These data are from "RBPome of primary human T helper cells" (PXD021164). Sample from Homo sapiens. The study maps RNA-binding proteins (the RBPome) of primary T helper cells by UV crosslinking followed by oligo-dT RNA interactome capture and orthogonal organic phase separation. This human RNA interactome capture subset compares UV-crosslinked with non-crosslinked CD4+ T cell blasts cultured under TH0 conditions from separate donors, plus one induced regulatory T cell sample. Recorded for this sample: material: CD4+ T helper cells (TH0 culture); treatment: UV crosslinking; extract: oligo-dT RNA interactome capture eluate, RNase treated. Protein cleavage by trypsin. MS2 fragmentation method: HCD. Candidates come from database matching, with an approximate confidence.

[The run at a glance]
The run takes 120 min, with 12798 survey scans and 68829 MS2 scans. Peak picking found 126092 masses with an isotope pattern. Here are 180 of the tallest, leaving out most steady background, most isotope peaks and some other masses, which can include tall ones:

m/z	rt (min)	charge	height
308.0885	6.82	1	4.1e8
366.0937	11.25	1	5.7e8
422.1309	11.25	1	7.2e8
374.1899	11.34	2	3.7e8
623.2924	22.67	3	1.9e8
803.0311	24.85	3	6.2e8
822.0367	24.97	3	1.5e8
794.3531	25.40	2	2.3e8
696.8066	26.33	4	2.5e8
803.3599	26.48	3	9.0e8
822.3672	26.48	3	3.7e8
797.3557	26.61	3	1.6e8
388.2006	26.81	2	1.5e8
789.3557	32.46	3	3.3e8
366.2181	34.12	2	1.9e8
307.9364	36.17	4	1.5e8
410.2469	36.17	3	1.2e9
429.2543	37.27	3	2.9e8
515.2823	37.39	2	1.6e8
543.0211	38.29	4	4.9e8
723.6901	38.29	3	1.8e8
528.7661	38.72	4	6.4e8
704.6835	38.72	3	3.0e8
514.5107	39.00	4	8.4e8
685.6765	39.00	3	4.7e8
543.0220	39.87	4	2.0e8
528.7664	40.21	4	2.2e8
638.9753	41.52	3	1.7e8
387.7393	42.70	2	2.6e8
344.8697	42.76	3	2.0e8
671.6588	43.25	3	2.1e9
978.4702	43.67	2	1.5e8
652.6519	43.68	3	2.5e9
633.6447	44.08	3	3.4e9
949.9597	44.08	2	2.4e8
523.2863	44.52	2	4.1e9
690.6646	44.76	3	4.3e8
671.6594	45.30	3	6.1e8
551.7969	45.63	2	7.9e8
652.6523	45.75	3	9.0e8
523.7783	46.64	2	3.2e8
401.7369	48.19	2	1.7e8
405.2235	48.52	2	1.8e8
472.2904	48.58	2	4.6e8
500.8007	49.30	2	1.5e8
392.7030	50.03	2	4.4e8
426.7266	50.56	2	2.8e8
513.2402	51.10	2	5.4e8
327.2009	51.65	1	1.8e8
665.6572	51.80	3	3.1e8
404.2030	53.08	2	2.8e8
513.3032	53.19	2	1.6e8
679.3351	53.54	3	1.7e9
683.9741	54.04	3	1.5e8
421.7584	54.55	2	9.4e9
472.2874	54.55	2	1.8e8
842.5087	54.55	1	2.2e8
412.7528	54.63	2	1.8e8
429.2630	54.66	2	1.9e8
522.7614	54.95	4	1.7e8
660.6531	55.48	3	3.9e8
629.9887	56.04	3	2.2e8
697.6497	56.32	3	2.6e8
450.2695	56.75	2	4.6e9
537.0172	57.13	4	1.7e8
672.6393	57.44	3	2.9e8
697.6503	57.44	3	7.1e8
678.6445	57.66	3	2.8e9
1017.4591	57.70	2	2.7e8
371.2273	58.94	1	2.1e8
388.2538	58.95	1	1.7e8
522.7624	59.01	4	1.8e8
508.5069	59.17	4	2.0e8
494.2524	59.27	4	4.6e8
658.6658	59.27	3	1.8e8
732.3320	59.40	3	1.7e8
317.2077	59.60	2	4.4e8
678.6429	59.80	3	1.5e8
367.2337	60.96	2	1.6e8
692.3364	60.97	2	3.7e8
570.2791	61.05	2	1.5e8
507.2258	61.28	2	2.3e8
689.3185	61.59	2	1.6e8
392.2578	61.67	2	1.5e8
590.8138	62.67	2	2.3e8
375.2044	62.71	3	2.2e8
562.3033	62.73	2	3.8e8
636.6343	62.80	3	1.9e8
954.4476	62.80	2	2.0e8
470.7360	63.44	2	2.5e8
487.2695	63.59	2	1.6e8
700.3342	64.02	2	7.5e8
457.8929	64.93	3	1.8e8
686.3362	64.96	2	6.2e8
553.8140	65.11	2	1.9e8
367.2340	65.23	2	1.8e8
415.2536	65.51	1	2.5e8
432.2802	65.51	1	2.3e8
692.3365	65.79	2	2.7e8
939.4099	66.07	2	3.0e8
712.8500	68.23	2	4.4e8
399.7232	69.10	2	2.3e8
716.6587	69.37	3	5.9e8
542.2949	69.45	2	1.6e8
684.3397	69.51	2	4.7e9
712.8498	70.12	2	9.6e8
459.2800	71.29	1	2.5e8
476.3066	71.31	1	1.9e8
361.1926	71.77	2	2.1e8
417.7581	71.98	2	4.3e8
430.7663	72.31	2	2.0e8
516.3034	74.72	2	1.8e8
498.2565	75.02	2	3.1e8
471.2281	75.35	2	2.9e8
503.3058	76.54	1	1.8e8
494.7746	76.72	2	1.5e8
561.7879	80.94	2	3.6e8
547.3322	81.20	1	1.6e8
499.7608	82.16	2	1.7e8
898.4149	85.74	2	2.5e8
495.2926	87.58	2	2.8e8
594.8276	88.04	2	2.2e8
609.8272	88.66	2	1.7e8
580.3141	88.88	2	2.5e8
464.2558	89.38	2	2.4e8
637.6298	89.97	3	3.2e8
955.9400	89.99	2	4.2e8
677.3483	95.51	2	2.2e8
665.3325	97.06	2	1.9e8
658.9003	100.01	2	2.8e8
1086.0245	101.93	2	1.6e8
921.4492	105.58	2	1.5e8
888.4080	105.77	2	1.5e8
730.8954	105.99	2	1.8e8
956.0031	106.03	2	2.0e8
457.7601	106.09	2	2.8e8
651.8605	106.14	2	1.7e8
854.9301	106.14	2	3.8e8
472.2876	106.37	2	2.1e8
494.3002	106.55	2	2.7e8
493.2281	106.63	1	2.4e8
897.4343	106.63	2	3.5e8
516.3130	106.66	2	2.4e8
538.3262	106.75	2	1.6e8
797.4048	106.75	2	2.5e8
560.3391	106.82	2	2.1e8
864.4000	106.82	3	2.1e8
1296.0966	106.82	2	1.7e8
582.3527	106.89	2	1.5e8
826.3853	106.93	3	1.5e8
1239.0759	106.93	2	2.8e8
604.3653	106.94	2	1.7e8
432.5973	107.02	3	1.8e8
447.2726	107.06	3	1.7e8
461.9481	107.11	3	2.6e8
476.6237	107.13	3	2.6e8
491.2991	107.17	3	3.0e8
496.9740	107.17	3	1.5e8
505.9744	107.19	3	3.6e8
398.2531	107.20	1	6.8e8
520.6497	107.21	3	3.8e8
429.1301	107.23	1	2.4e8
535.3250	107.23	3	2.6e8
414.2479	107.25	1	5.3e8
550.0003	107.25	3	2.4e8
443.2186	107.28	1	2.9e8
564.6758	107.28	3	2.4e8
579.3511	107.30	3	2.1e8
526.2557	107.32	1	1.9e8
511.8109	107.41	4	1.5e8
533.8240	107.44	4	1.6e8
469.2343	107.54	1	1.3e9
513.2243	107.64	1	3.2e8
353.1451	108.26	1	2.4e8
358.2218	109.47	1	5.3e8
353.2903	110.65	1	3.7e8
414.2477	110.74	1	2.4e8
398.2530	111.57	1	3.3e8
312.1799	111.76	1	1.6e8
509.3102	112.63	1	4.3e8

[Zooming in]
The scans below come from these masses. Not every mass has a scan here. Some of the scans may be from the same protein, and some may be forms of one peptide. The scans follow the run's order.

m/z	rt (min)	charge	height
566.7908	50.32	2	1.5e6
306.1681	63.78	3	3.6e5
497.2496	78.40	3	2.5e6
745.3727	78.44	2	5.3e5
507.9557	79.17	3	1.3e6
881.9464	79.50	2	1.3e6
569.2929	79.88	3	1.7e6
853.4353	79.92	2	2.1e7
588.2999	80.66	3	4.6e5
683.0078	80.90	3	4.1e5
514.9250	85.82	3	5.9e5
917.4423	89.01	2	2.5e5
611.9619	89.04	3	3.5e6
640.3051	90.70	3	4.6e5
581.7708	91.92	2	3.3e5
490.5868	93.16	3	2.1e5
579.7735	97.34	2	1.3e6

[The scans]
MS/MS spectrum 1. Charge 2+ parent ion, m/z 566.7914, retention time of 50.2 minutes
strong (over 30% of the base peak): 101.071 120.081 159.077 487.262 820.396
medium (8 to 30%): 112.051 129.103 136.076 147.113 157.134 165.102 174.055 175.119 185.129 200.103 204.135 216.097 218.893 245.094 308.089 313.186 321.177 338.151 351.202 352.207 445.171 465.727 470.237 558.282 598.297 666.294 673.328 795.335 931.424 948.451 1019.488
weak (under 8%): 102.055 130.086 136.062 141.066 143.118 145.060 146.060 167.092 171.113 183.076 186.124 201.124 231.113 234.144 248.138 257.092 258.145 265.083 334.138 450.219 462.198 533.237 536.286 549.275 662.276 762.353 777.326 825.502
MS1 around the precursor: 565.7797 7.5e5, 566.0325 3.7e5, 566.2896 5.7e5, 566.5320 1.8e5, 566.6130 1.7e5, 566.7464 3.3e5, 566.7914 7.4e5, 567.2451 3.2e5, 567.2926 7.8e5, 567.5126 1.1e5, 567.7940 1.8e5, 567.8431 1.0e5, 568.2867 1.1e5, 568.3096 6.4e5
Assignment: LAQFE[Carbamidomethyl]PSQR - 90%
From: ATP-dependent RNA helicase A (DHX9, Q08211)
Assignments: 487.262 (y4) | 120.081 (immonium F) | 820.396 (y6) | 101.071 (immonium Q) | 175.119 (y1) | 157.134 (a2) | 465.727 (y7-H2O^2+) | 185.129 (b2) | 673.328 (y5) | 558.282 (p-NH3^2+) | 216.097 (internal-SQ) | 313.186 (b3) | 948.451 (y7) | 200.103 (internal-AQ) | 1019.488 (y8) | 931.424 (y7-NH3) | 470.237 (y4-NH3) | 334.138 (internal-FE[Carbamidomethyl]) | 462.198 (internal-QFE[Carbamidomethyl]) | 533.237 (internal-AQFE[Carbamidomethyl])

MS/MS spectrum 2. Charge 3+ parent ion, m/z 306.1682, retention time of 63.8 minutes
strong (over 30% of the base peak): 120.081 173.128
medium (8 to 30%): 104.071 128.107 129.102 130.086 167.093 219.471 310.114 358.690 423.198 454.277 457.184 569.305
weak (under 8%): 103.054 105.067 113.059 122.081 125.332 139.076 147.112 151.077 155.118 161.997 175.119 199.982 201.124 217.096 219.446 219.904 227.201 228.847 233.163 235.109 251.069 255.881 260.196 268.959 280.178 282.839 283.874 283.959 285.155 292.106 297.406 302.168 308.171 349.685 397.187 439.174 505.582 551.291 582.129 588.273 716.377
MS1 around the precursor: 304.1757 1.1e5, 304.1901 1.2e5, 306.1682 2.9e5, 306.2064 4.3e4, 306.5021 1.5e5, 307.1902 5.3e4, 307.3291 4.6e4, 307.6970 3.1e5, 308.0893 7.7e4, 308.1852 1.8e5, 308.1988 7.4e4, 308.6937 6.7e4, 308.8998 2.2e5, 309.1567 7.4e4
Assignment: SIFDH[Carbamidomethyl]IK - 75%
From: Bcl-2-associated transcription factor 1 (BCLAF1, Q9NYF8), if the peptide is right
Assignments: 120.081 (immonium F) | 173.128 (a2) | 358.690 (y5^2+) | 310.114 (internal-DH[Carbamidomethyl]) | 569.305 (y4) | 457.184 (internal-FDH[Carbamidomethyl]) | 423.198 (internal-DH[Carbamidomethyl]I) | 454.277 (y3) | 129.102 (y1-H2O) | 130.086 (y1-NH3) | 308.171 (internal-H[Carbamidomethyl]I) | 147.112 (y1) | 285.155 (y4^2+) | 260.196 (y2) | 280.178 (internal-H[Carbamidomethyl]I-CO) | 551.291 (y4-H2O) | 201.124 (b2) | 349.685 (y5-H2O^2+) | 716.377 (y5)

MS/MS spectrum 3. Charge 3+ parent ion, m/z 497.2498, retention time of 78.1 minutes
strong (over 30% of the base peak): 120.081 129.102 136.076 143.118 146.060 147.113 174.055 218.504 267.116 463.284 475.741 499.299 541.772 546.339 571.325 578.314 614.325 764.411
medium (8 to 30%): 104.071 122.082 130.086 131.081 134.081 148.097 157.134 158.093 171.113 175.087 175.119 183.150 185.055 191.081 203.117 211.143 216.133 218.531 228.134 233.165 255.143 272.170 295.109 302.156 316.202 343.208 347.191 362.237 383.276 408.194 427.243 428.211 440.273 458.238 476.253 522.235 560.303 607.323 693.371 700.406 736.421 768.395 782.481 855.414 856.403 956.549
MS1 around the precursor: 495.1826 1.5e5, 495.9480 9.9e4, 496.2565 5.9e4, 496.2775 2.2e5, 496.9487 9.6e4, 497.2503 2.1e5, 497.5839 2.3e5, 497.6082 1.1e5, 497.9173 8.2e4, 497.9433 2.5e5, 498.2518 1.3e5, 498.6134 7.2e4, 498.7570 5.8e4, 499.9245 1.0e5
Assignment: M[Oxidation]FIGGLSW[Trp->Kynurenin]DTSKK - 90%
From: Heterogeneous nuclear ribonucleoprotein D-like (HNRNPDL, O14979)
Assignments: 129.102 (y1-H2O) | 578.314 (y5) | 120.081 (immonium F) | 267.116 (a2) | 541.772 (y10^2+) | 463.284 (y4) | 147.113 (y1) | 408.194 (b3) | 855.414 (y7) | 130.086 (y1-NH3) | 458.238 (b5-CH4SO) | 228.134 (internal-IGG) | 362.237 (y3) | 295.109 (b2) | 428.211 (y7^2+) | 522.235 (b5) | 560.303 (y5-H2O)

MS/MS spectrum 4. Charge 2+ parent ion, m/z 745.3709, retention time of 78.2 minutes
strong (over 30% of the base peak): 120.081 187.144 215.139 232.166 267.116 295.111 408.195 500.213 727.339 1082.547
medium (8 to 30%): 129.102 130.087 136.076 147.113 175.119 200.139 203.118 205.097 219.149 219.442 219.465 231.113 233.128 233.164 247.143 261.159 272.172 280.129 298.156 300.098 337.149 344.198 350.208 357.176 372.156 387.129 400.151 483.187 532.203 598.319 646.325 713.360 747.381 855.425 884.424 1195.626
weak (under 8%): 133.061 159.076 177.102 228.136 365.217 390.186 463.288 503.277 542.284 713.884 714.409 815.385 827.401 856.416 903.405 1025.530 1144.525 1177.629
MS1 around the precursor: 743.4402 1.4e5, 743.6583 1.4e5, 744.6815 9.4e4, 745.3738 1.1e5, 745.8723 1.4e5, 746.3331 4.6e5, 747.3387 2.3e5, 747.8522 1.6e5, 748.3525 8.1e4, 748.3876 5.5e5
Same neutral mass as scan 3, in a different charge state and at about the same time. Recurring here: scan 3's b2, b3, y1, y4 and y7.
Assignment: M[Oxidation]FIGGLSW[Trp->Kynurenin]DTSKK - 85%
From: Heterogeneous nuclear ribonucleoprotein D-like (HNRNPDL, O14979)
Assignments: 120.081 (immonium F) | 267.116 (a2) | 1082.547 (y10) | 408.195 (b3) | 295.111 (b2) | 129.102 (y1-H2O) | 147.113 (y1) | 855.425 (y7) | 1195.626 (y11) | 344.198 (b3-CH4SO) | 130.087 (y1-NH3) | 231.113 (b2-CH4SO) | 598.319 (y11^2+) | 390.186 (b3-H2O) | 463.288 (y4) | 228.136 (internal-IGG) | 1025.530 (y9) | 1177.629 (y11-H2O)

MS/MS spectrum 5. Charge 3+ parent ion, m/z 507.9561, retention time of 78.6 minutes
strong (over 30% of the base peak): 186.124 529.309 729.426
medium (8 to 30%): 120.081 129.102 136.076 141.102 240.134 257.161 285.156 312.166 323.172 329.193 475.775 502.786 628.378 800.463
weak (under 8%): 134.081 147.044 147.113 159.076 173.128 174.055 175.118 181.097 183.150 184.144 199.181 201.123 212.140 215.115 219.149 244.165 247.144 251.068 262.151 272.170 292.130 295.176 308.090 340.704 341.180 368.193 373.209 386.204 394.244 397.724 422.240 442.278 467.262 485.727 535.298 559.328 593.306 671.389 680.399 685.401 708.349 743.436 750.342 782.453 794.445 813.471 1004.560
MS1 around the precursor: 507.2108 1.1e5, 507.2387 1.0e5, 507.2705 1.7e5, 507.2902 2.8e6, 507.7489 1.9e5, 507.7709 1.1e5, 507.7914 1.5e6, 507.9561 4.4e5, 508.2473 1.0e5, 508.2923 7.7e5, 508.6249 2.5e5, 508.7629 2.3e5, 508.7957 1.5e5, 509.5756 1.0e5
Assignment: unassigned

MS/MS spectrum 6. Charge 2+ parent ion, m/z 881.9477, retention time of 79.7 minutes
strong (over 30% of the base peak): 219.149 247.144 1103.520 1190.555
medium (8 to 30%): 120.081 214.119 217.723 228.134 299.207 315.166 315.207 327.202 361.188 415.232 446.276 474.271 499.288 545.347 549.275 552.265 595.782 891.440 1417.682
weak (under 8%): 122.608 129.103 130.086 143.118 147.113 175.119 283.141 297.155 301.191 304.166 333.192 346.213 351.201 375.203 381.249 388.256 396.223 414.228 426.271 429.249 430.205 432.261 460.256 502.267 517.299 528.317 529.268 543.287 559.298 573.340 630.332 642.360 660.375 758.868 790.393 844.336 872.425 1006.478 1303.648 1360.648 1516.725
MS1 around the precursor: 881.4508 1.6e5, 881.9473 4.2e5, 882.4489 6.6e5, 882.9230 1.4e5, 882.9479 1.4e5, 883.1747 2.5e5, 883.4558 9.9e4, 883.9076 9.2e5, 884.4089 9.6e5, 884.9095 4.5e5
Assignment: VFVGGLSPDTSE[Carbamidomethyl]EQIK - 70%
From: Heterogeneous nuclear ribonucleoprotein D-like (HNRNPDL, O14979), if the peptide is right
Assignments: 247.144 (b2) | 1103.520 (y9) | 219.149 (a2) | 1190.555 (y10) | 120.081 (immonium F) | 1417.682 (y13) | 552.265 (y9^2+) | 891.440 (y7) | 214.119 (internal-VGG) | 361.188 (internal-FVGG) | 595.782 (y10^2+) | 545.347 (a6) | 228.134 (internal-GGL) | 327.202 (internal-VGGL) | 315.166 (internal-GGLS) | 499.288 (y4-H2O) | 1360.648 (y12) | 147.113 (y1) | 346.213 (b3) | 460.256 (b5) | 1006.478 (y8) | 573.340 (b6) | 790.393 (y6) | 129.103 (y1-H2O) | 432.261 (a5) | 130.086 (y1-NH3) | 1303.648 (y11) | 517.299 (y4) | 642.360 (b7-H2O) | 304.166 (internal-FVG) | 660.375 (b7) | 388.256 (y3)

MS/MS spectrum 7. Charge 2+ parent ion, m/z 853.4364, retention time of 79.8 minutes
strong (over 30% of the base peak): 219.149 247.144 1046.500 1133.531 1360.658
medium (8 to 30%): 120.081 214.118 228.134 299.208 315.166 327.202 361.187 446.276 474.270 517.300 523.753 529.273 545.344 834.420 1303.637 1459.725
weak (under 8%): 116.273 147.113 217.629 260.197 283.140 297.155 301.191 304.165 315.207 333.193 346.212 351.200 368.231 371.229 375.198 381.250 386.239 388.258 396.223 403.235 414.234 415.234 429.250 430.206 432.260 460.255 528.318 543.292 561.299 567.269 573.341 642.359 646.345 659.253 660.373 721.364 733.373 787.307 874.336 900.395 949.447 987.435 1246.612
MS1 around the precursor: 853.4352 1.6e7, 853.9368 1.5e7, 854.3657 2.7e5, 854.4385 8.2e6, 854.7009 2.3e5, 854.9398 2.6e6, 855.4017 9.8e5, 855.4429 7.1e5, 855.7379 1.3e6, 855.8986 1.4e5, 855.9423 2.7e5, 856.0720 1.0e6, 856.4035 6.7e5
Assignment: VFVGGLSPDTSEEQIK - 99%
From: Heterogeneous nuclear ribonucleoprotein D-like (HNRNPDL, O14979)
Assignments: 247.144 (b2) | 1046.500 (y9) | 219.149 (a2) | 1133.531 (y10) | 1360.658 (y13) | 120.081 (immonium F) | 834.420 (y7) | 523.753 (y9^2+) | 1303.637 (y12) | 214.118 (internal-VGG) | 327.202 (internal-VGGL) | 361.187 (internal-FVGG) | 228.134 (internal-GGL) | 517.300 (y4) | 545.344 (a6) | 1459.725 (y14) | 315.166 (internal-GGLS) | 1246.612 (y11) | 733.373 (y6) | 567.269 (y10^2+) | 346.212 (b3) | 147.113 (y1) | 432.260 (a5) | 949.447 (y8) | 573.341 (b6) | 460.255 (b5) | 304.165 (internal-FVG) | 388.258 (y3) | 646.345 (y5) | 260.197 (y2) | 403.235 (b4) | 642.359 (b7-H2O) | 660.373 (b7) | 371.229 (y3-NH3) | 659.253 (internal-PDTSEE) | 721.364 (y14-H2O^2+)

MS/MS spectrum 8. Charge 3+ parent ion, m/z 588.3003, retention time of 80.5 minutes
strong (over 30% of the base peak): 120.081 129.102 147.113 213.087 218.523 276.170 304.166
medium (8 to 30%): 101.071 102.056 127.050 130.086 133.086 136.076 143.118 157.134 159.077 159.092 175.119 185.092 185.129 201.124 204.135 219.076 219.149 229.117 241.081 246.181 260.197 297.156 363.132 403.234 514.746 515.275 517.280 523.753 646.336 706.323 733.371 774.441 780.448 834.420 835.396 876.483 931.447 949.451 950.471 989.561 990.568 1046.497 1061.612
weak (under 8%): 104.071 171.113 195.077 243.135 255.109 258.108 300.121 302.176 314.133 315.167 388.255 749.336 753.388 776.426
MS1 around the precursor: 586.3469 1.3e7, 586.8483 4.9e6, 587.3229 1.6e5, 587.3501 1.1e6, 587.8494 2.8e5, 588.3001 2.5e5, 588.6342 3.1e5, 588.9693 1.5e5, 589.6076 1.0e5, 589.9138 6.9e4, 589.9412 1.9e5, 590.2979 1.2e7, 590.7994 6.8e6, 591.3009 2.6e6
Relative to scan 7, the neutral mass is about 57.02 Da heavier. Recurring here: scan 7's y2, y3, y5, y6, y7, y8, y9 and y9^2+. Shifted by that mass: scan 7's b2 to 304.166, b3 to 403.234, b5 to 517.280.
Assignment: [Carbamidomethyl]-VFVGGLSPDTSEEQIK - 75%
From: Heterogeneous nuclear ribonucleoprotein D-like (HNRNPDL, O14979), if the peptide is right
Assignments: 129.102 (a1) | 304.166 (b2) | 276.170 (a2) | 120.081 (immonium F) | 147.113 (y1) | 213.087 (internal-PD) | 517.280 (b5) | 523.753 (y9^2+) | 130.086 (y1-NH3) | 834.420 (y7) | 733.371 (y6) | 403.234 (b3) | 102.056 (immonium E) | 949.451 (y8) | 514.746 (y9-H2O^2+) | 260.197 (y2) | 143.118 (internal-GL-CO) | 1046.497 (y9) | 185.092 (internal-SP) | 101.071 (immonium Q) | 201.124 (internal-LS) | 646.336 (y5) | 315.167 (internal-GGLS) | 300.121 (internal-SPD) | 314.133 (internal-PDT) | 388.255 (y3) | 171.113 (internal-GL) | 258.108 (internal-EQ)

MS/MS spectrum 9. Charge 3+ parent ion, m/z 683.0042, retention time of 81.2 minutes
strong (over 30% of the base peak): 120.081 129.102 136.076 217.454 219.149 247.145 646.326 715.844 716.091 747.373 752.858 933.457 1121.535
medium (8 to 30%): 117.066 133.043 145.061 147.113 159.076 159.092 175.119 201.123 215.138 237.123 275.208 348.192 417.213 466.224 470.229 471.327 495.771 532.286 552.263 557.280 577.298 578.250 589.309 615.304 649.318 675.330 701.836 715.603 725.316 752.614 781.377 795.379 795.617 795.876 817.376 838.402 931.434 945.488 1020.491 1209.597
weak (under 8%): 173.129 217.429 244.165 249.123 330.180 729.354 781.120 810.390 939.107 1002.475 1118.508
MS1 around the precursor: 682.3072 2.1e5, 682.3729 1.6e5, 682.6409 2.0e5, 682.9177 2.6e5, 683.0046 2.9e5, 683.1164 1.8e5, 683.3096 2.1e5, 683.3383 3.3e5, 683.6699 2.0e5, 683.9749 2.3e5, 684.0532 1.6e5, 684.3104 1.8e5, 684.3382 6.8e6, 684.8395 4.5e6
Assignment: [Carbamidomethyl]-RGFC[Carbamidomethyl]FITYTDEEPVKK - 60%
From: Heterogeneous nuclear ribonucleoprotein D-like (HNRNPDL, O14979), if the peptide is right
Assignments: 120.081 (immonium F) | 136.076 (immonium Y) | 129.102 (y1-H2O) | 725.316 (b5) | 578.250 (b4) | 945.488 (y8) | 838.402 (b6) | 147.113 (y1) | 133.043 (immonium C(cam)) | 470.229 (b7^2+) | 471.327 (y4) | 1209.597 (y10) | 275.208 (y2)

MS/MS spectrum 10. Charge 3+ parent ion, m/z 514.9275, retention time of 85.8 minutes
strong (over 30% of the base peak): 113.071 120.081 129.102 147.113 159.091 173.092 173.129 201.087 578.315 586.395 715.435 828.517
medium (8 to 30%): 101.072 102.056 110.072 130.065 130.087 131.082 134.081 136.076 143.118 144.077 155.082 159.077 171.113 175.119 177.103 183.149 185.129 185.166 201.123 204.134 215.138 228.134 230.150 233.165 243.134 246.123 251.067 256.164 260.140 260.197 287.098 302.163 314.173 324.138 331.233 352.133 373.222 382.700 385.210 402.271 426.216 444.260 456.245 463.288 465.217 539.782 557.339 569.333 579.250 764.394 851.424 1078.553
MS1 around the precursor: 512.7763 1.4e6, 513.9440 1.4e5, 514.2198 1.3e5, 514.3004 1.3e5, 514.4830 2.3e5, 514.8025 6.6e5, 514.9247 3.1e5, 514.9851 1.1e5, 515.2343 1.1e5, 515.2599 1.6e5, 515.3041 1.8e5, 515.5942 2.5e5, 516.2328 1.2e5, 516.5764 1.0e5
Compared with scan 3, the neutral mass is about 53.03 Da heavier. Recurring here: scan 3's y1, y4 and y5.
Assignment: [Carbamidomethyl]-M[Oxidation]FIGGLSWDTSKK - 70%
From: Heterogeneous nuclear ribonucleoprotein D-like (HNRNPDL, O14979), if the peptide is right
Assignments: 159.091 (immonium W) | 129.102 (y1-H2O) | 120.081 (immonium F) | 578.315 (y5) | 147.113 (y1) | 539.782 (y10^2+) | 764.394 (y6) | 463.288 (y4) | 352.133 (b2) | 324.138 (a2) | 851.424 (y7) | 426.216 (y7^2+) | 130.087 (y1-NH3) | 465.217 (b3) | 228.134 (internal-IGG) | 382.700 (y6^2+) | 1078.553 (y10)

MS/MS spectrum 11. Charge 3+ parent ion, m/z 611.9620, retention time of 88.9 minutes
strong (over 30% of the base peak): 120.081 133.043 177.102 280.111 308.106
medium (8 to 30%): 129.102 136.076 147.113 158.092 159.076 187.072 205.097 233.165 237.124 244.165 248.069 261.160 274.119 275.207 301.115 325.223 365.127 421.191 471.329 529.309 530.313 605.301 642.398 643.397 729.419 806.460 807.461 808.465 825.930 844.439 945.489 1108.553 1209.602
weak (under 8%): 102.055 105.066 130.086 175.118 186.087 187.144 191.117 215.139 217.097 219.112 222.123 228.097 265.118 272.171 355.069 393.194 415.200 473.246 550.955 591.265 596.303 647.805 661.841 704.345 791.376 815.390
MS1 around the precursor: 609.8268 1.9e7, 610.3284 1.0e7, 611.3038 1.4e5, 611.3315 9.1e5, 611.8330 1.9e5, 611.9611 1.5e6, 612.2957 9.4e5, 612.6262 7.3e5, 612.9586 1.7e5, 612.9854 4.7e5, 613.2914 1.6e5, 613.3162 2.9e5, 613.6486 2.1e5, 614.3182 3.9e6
Assignment: GFC[Carbamidomethyl]FITYTDEEPVKK - 99%
From: Heterogeneous nuclear ribonucleoprotein D-like (HNRNPDL, O14979)
Assignments: 177.102 (a2) | 120.081 (immonium F) | 133.043 (immonium C(cam)) | 280.111 (internal-FC[Carbamidomethyl]-CO) | 308.106 (internal-FC[Carbamidomethyl]) | 136.076 (immonium Y) | 129.102 (y1-H2O) | 471.329 (y4) | 1209.602 (y10) | 945.489 (y8) | 233.165 (internal-FI-CO) | 237.124 (internal-TY-CO) | 205.097 (b2) | 421.191 (internal-C[Carbamidomethyl]FI) | 365.127 (b3) | 844.439 (y7) | 147.113 (y1) | 1108.553 (y9) | 605.301 (y10^2+) | 729.419 (y6) | 261.160 (internal-FI) | 275.207 (y2) | 325.223 (internal-PVK) | 265.118 (internal-TY) | 661.841 (y11^2+) | 102.055 (immonium E) | 187.144 (internal-IT-CO) | 130.086 (y1-NH3) | 596.303 (y10-H2O^2+) | 215.139 (internal-IT) | 815.390 (y13^2+) | 473.246 (y8^2+)

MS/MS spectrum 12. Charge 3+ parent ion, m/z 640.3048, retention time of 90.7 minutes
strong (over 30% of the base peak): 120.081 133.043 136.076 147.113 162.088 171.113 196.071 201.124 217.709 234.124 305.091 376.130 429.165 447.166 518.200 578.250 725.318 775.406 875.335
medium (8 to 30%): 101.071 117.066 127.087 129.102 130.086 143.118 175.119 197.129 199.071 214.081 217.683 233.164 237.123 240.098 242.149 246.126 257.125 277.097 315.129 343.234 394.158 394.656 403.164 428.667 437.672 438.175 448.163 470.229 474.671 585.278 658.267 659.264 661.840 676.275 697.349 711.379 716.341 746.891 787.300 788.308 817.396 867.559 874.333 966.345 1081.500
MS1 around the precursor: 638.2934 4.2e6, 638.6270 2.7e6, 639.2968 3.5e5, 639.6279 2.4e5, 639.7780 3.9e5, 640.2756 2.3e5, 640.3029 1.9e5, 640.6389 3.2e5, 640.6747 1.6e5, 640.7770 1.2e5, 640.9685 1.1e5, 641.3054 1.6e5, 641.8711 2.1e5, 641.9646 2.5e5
Assignment: [Carbamidomethyl]-RGFC[Carbamidomethyl]FITYTDEEPVK - 70%
From: Heterogeneous nuclear ribonucleoprotein D-like (HNRNPDL, O14979), if the peptide is right
Assignments: 120.081 (immonium F) | 133.043 (immonium C(cam)) | 136.076 (immonium Y) | 725.318 (b5) | 578.250 (b4) | 147.113 (y1) | 817.396 (y7) | 129.102 (y1-H2O) | 343.234 (y3) | 1081.500 (y9) | 130.086 (y1-NH3) | 716.341 (y6) | 470.229 (b7^2+)

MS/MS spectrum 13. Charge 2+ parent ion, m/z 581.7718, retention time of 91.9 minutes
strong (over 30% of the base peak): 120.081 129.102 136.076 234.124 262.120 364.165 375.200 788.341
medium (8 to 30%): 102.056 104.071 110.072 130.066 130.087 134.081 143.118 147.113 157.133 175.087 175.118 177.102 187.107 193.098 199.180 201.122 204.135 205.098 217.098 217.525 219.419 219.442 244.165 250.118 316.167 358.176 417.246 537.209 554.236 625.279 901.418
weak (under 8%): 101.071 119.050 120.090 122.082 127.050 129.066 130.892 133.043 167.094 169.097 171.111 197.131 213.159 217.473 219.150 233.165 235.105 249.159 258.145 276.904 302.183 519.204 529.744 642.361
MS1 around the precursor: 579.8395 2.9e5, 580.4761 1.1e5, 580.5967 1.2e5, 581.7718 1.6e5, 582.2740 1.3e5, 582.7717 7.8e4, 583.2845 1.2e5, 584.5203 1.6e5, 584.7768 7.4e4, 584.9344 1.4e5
Assignment: NFLYAW[Trp->Kynurenin]C[Carbamidomethyl]GK - 90%
From: ATP-dependent RNA helicase A (DHX9, Q08211)
Assignments: 120.081 (immonium F) | 234.124 (a2) | 136.076 (immonium Y) | 262.120 (b2) | 788.341 (y6) | 364.165 (y3) | 129.102 (y1-H2O) | 375.200 (b3) | 625.279 (y5) | 901.418 (y7) | 147.113 (y1) | 204.135 (y2) | 554.236 (y4) | 187.107 (y2-NH3) | 358.176 (b3-NH3) | 537.209 (y4-NH3) | 130.087 (y1-NH3) | 133.043 (immonium C(cam))

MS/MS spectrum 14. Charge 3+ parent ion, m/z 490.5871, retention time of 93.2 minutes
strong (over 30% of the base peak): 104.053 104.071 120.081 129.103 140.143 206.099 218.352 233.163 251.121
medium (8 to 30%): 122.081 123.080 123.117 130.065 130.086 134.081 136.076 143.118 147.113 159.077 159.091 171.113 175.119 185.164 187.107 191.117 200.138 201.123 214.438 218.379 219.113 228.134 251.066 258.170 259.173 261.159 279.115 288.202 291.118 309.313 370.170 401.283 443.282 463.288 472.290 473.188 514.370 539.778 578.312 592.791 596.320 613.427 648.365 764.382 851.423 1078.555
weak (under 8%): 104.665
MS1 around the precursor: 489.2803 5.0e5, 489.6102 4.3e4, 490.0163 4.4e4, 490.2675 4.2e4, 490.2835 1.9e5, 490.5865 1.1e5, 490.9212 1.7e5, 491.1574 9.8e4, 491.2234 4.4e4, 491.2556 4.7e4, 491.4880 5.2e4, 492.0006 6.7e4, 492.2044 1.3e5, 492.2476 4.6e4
Relative to scan 3, this peptide measures about 19.99 Da lighter. Shared peaks include scan 3's y1, y4 and y5.
Assignment: MFIGGLSWDTSKK - 99%
From: Heterogeneous nuclear ribonucleoprotein D-like (HNRNPDL, O14979)
Assignments: 120.081 (immonium F) | 251.121 (a2) | 129.103 (y1-H2O) | 104.053 (immonium M) | 228.134 (internal-IGG) | 159.091 (immonium W) | 279.115 (b2) | 851.423 (y7) | 596.320 (y11^2+) | 539.778 (y10^2+) | 1078.555 (y10) | 463.288 (y4) | 578.312 (y5) | 130.086 (y1-NH3) | 147.113 (y1)

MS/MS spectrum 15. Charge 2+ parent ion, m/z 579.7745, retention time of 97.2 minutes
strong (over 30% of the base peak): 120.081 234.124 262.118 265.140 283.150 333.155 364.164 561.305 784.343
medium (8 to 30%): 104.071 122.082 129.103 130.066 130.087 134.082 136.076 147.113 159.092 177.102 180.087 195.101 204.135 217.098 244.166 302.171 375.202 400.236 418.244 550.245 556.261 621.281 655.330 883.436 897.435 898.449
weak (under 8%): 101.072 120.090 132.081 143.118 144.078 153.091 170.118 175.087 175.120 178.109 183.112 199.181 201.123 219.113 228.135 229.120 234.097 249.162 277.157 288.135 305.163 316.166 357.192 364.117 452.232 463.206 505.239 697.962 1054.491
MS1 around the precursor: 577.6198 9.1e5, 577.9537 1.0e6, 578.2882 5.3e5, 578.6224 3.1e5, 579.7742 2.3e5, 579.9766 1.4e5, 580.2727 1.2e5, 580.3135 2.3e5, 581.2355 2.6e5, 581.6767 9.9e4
Against scan 13, this peptide measures about 3.99 Da lighter. Recurring here: scan 13's b2, b3, y1, y2 and y3. Moved by the same mass: scan 13's y4 to 550.245, y5 to 621.281, y6 to 784.343, y7 to 897.435.
Assignment: NFLYAWC[Carbamidomethyl]GK - 99%
From: ATP-dependent RNA helicase A (DHX9, Q08211)
Assignments: 234.124 (a2) | 262.118 (b2) | 120.081 (immonium F) | 364.164 (y3) | 784.343 (y6) | 129.103 (y1-H2O) | 621.281 (y5) | 375.202 (b3) | 550.245 (y4) | 897.435 (y7) | 136.076 (immonium Y) | 147.113 (y1) | 204.135 (y2) | 159.092 (immonium W) | 130.087 (y1-NH3) | 249.162 (internal-LY-CO) | 277.157 (internal-LY) | 357.192 (b3-H2O)

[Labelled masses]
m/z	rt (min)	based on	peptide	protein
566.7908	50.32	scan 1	LAQFE[Carbamidomethyl]PSQR	DHX9
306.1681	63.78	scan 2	SIFDH[Carbamidomethyl]IK (uncertain)	BCLAF1, if the peptide is right
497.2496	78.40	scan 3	M[Oxidation]FIGGLSW[Trp->Kynurenin]DTSKK	HNRNPDL
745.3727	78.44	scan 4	M[Oxidation]FIGGLSW[Trp->Kynurenin]DTSKK	HNRNPDL
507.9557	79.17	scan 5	not assigned	-
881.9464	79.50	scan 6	VFVGGLSPDTSE[Carbamidomethyl]EQIK (uncertain)	HNRNPDL, if the peptide is right
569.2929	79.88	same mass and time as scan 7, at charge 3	VFVGGLSPDTSEEQIK	HNRNPDL
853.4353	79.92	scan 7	VFVGGLSPDTSEEQIK	HNRNPDL
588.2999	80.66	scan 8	[Carbamidomethyl]-VFVGGLSPDTSEEQIK (uncertain)	HNRNPDL, if the peptide is right
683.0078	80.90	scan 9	[Carbamidomethyl]-RGFC[Carbamidomethyl]FITYTDEEPVKK (uncertain)	HNRNPDL, if the peptide is right
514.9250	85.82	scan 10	[Carbamidomethyl]-M[Oxidation]FIGGLSWDTSKK (uncertain)	HNRNPDL, if the peptide is right
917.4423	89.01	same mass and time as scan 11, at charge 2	GFC[Carbamidomethyl]FITYTDEEPVKK	HNRNPDL
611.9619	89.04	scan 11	GFC[Carbamidomethyl]FITYTDEEPVKK	HNRNPDL
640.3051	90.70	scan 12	[Carbamidomethyl]-RGFC[Carbamidomethyl]FITYTDEEPVK (uncertain)	HNRNPDL, if the peptide is right
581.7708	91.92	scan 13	NFLYAW[Trp->Kynurenin]C[Carbamidomethyl]GK	DHX9
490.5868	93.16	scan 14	MFIGGLSWDTSKK	HNRNPDL
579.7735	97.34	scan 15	NFLYAWC[Carbamidomethyl]GK	DHX9

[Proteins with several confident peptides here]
- Scans 1, 13 and 15: 2 peptides of ATP-dependent RNA helicase A (DHX9, Q08211). These scans cover residues 6-14 and 315-323 of its 1270 residues.
- Scans 3, 4, 7, 11 and 14: 3 peptides of Heterogeneous nuclear ribonucleoprotein D-like (HNRNPDL, O14979). These scans cover residues 150-162, 235-250 and 275-289 of its 420 residues. Scans 6, 8, 9, 10 and 12 may belong here too.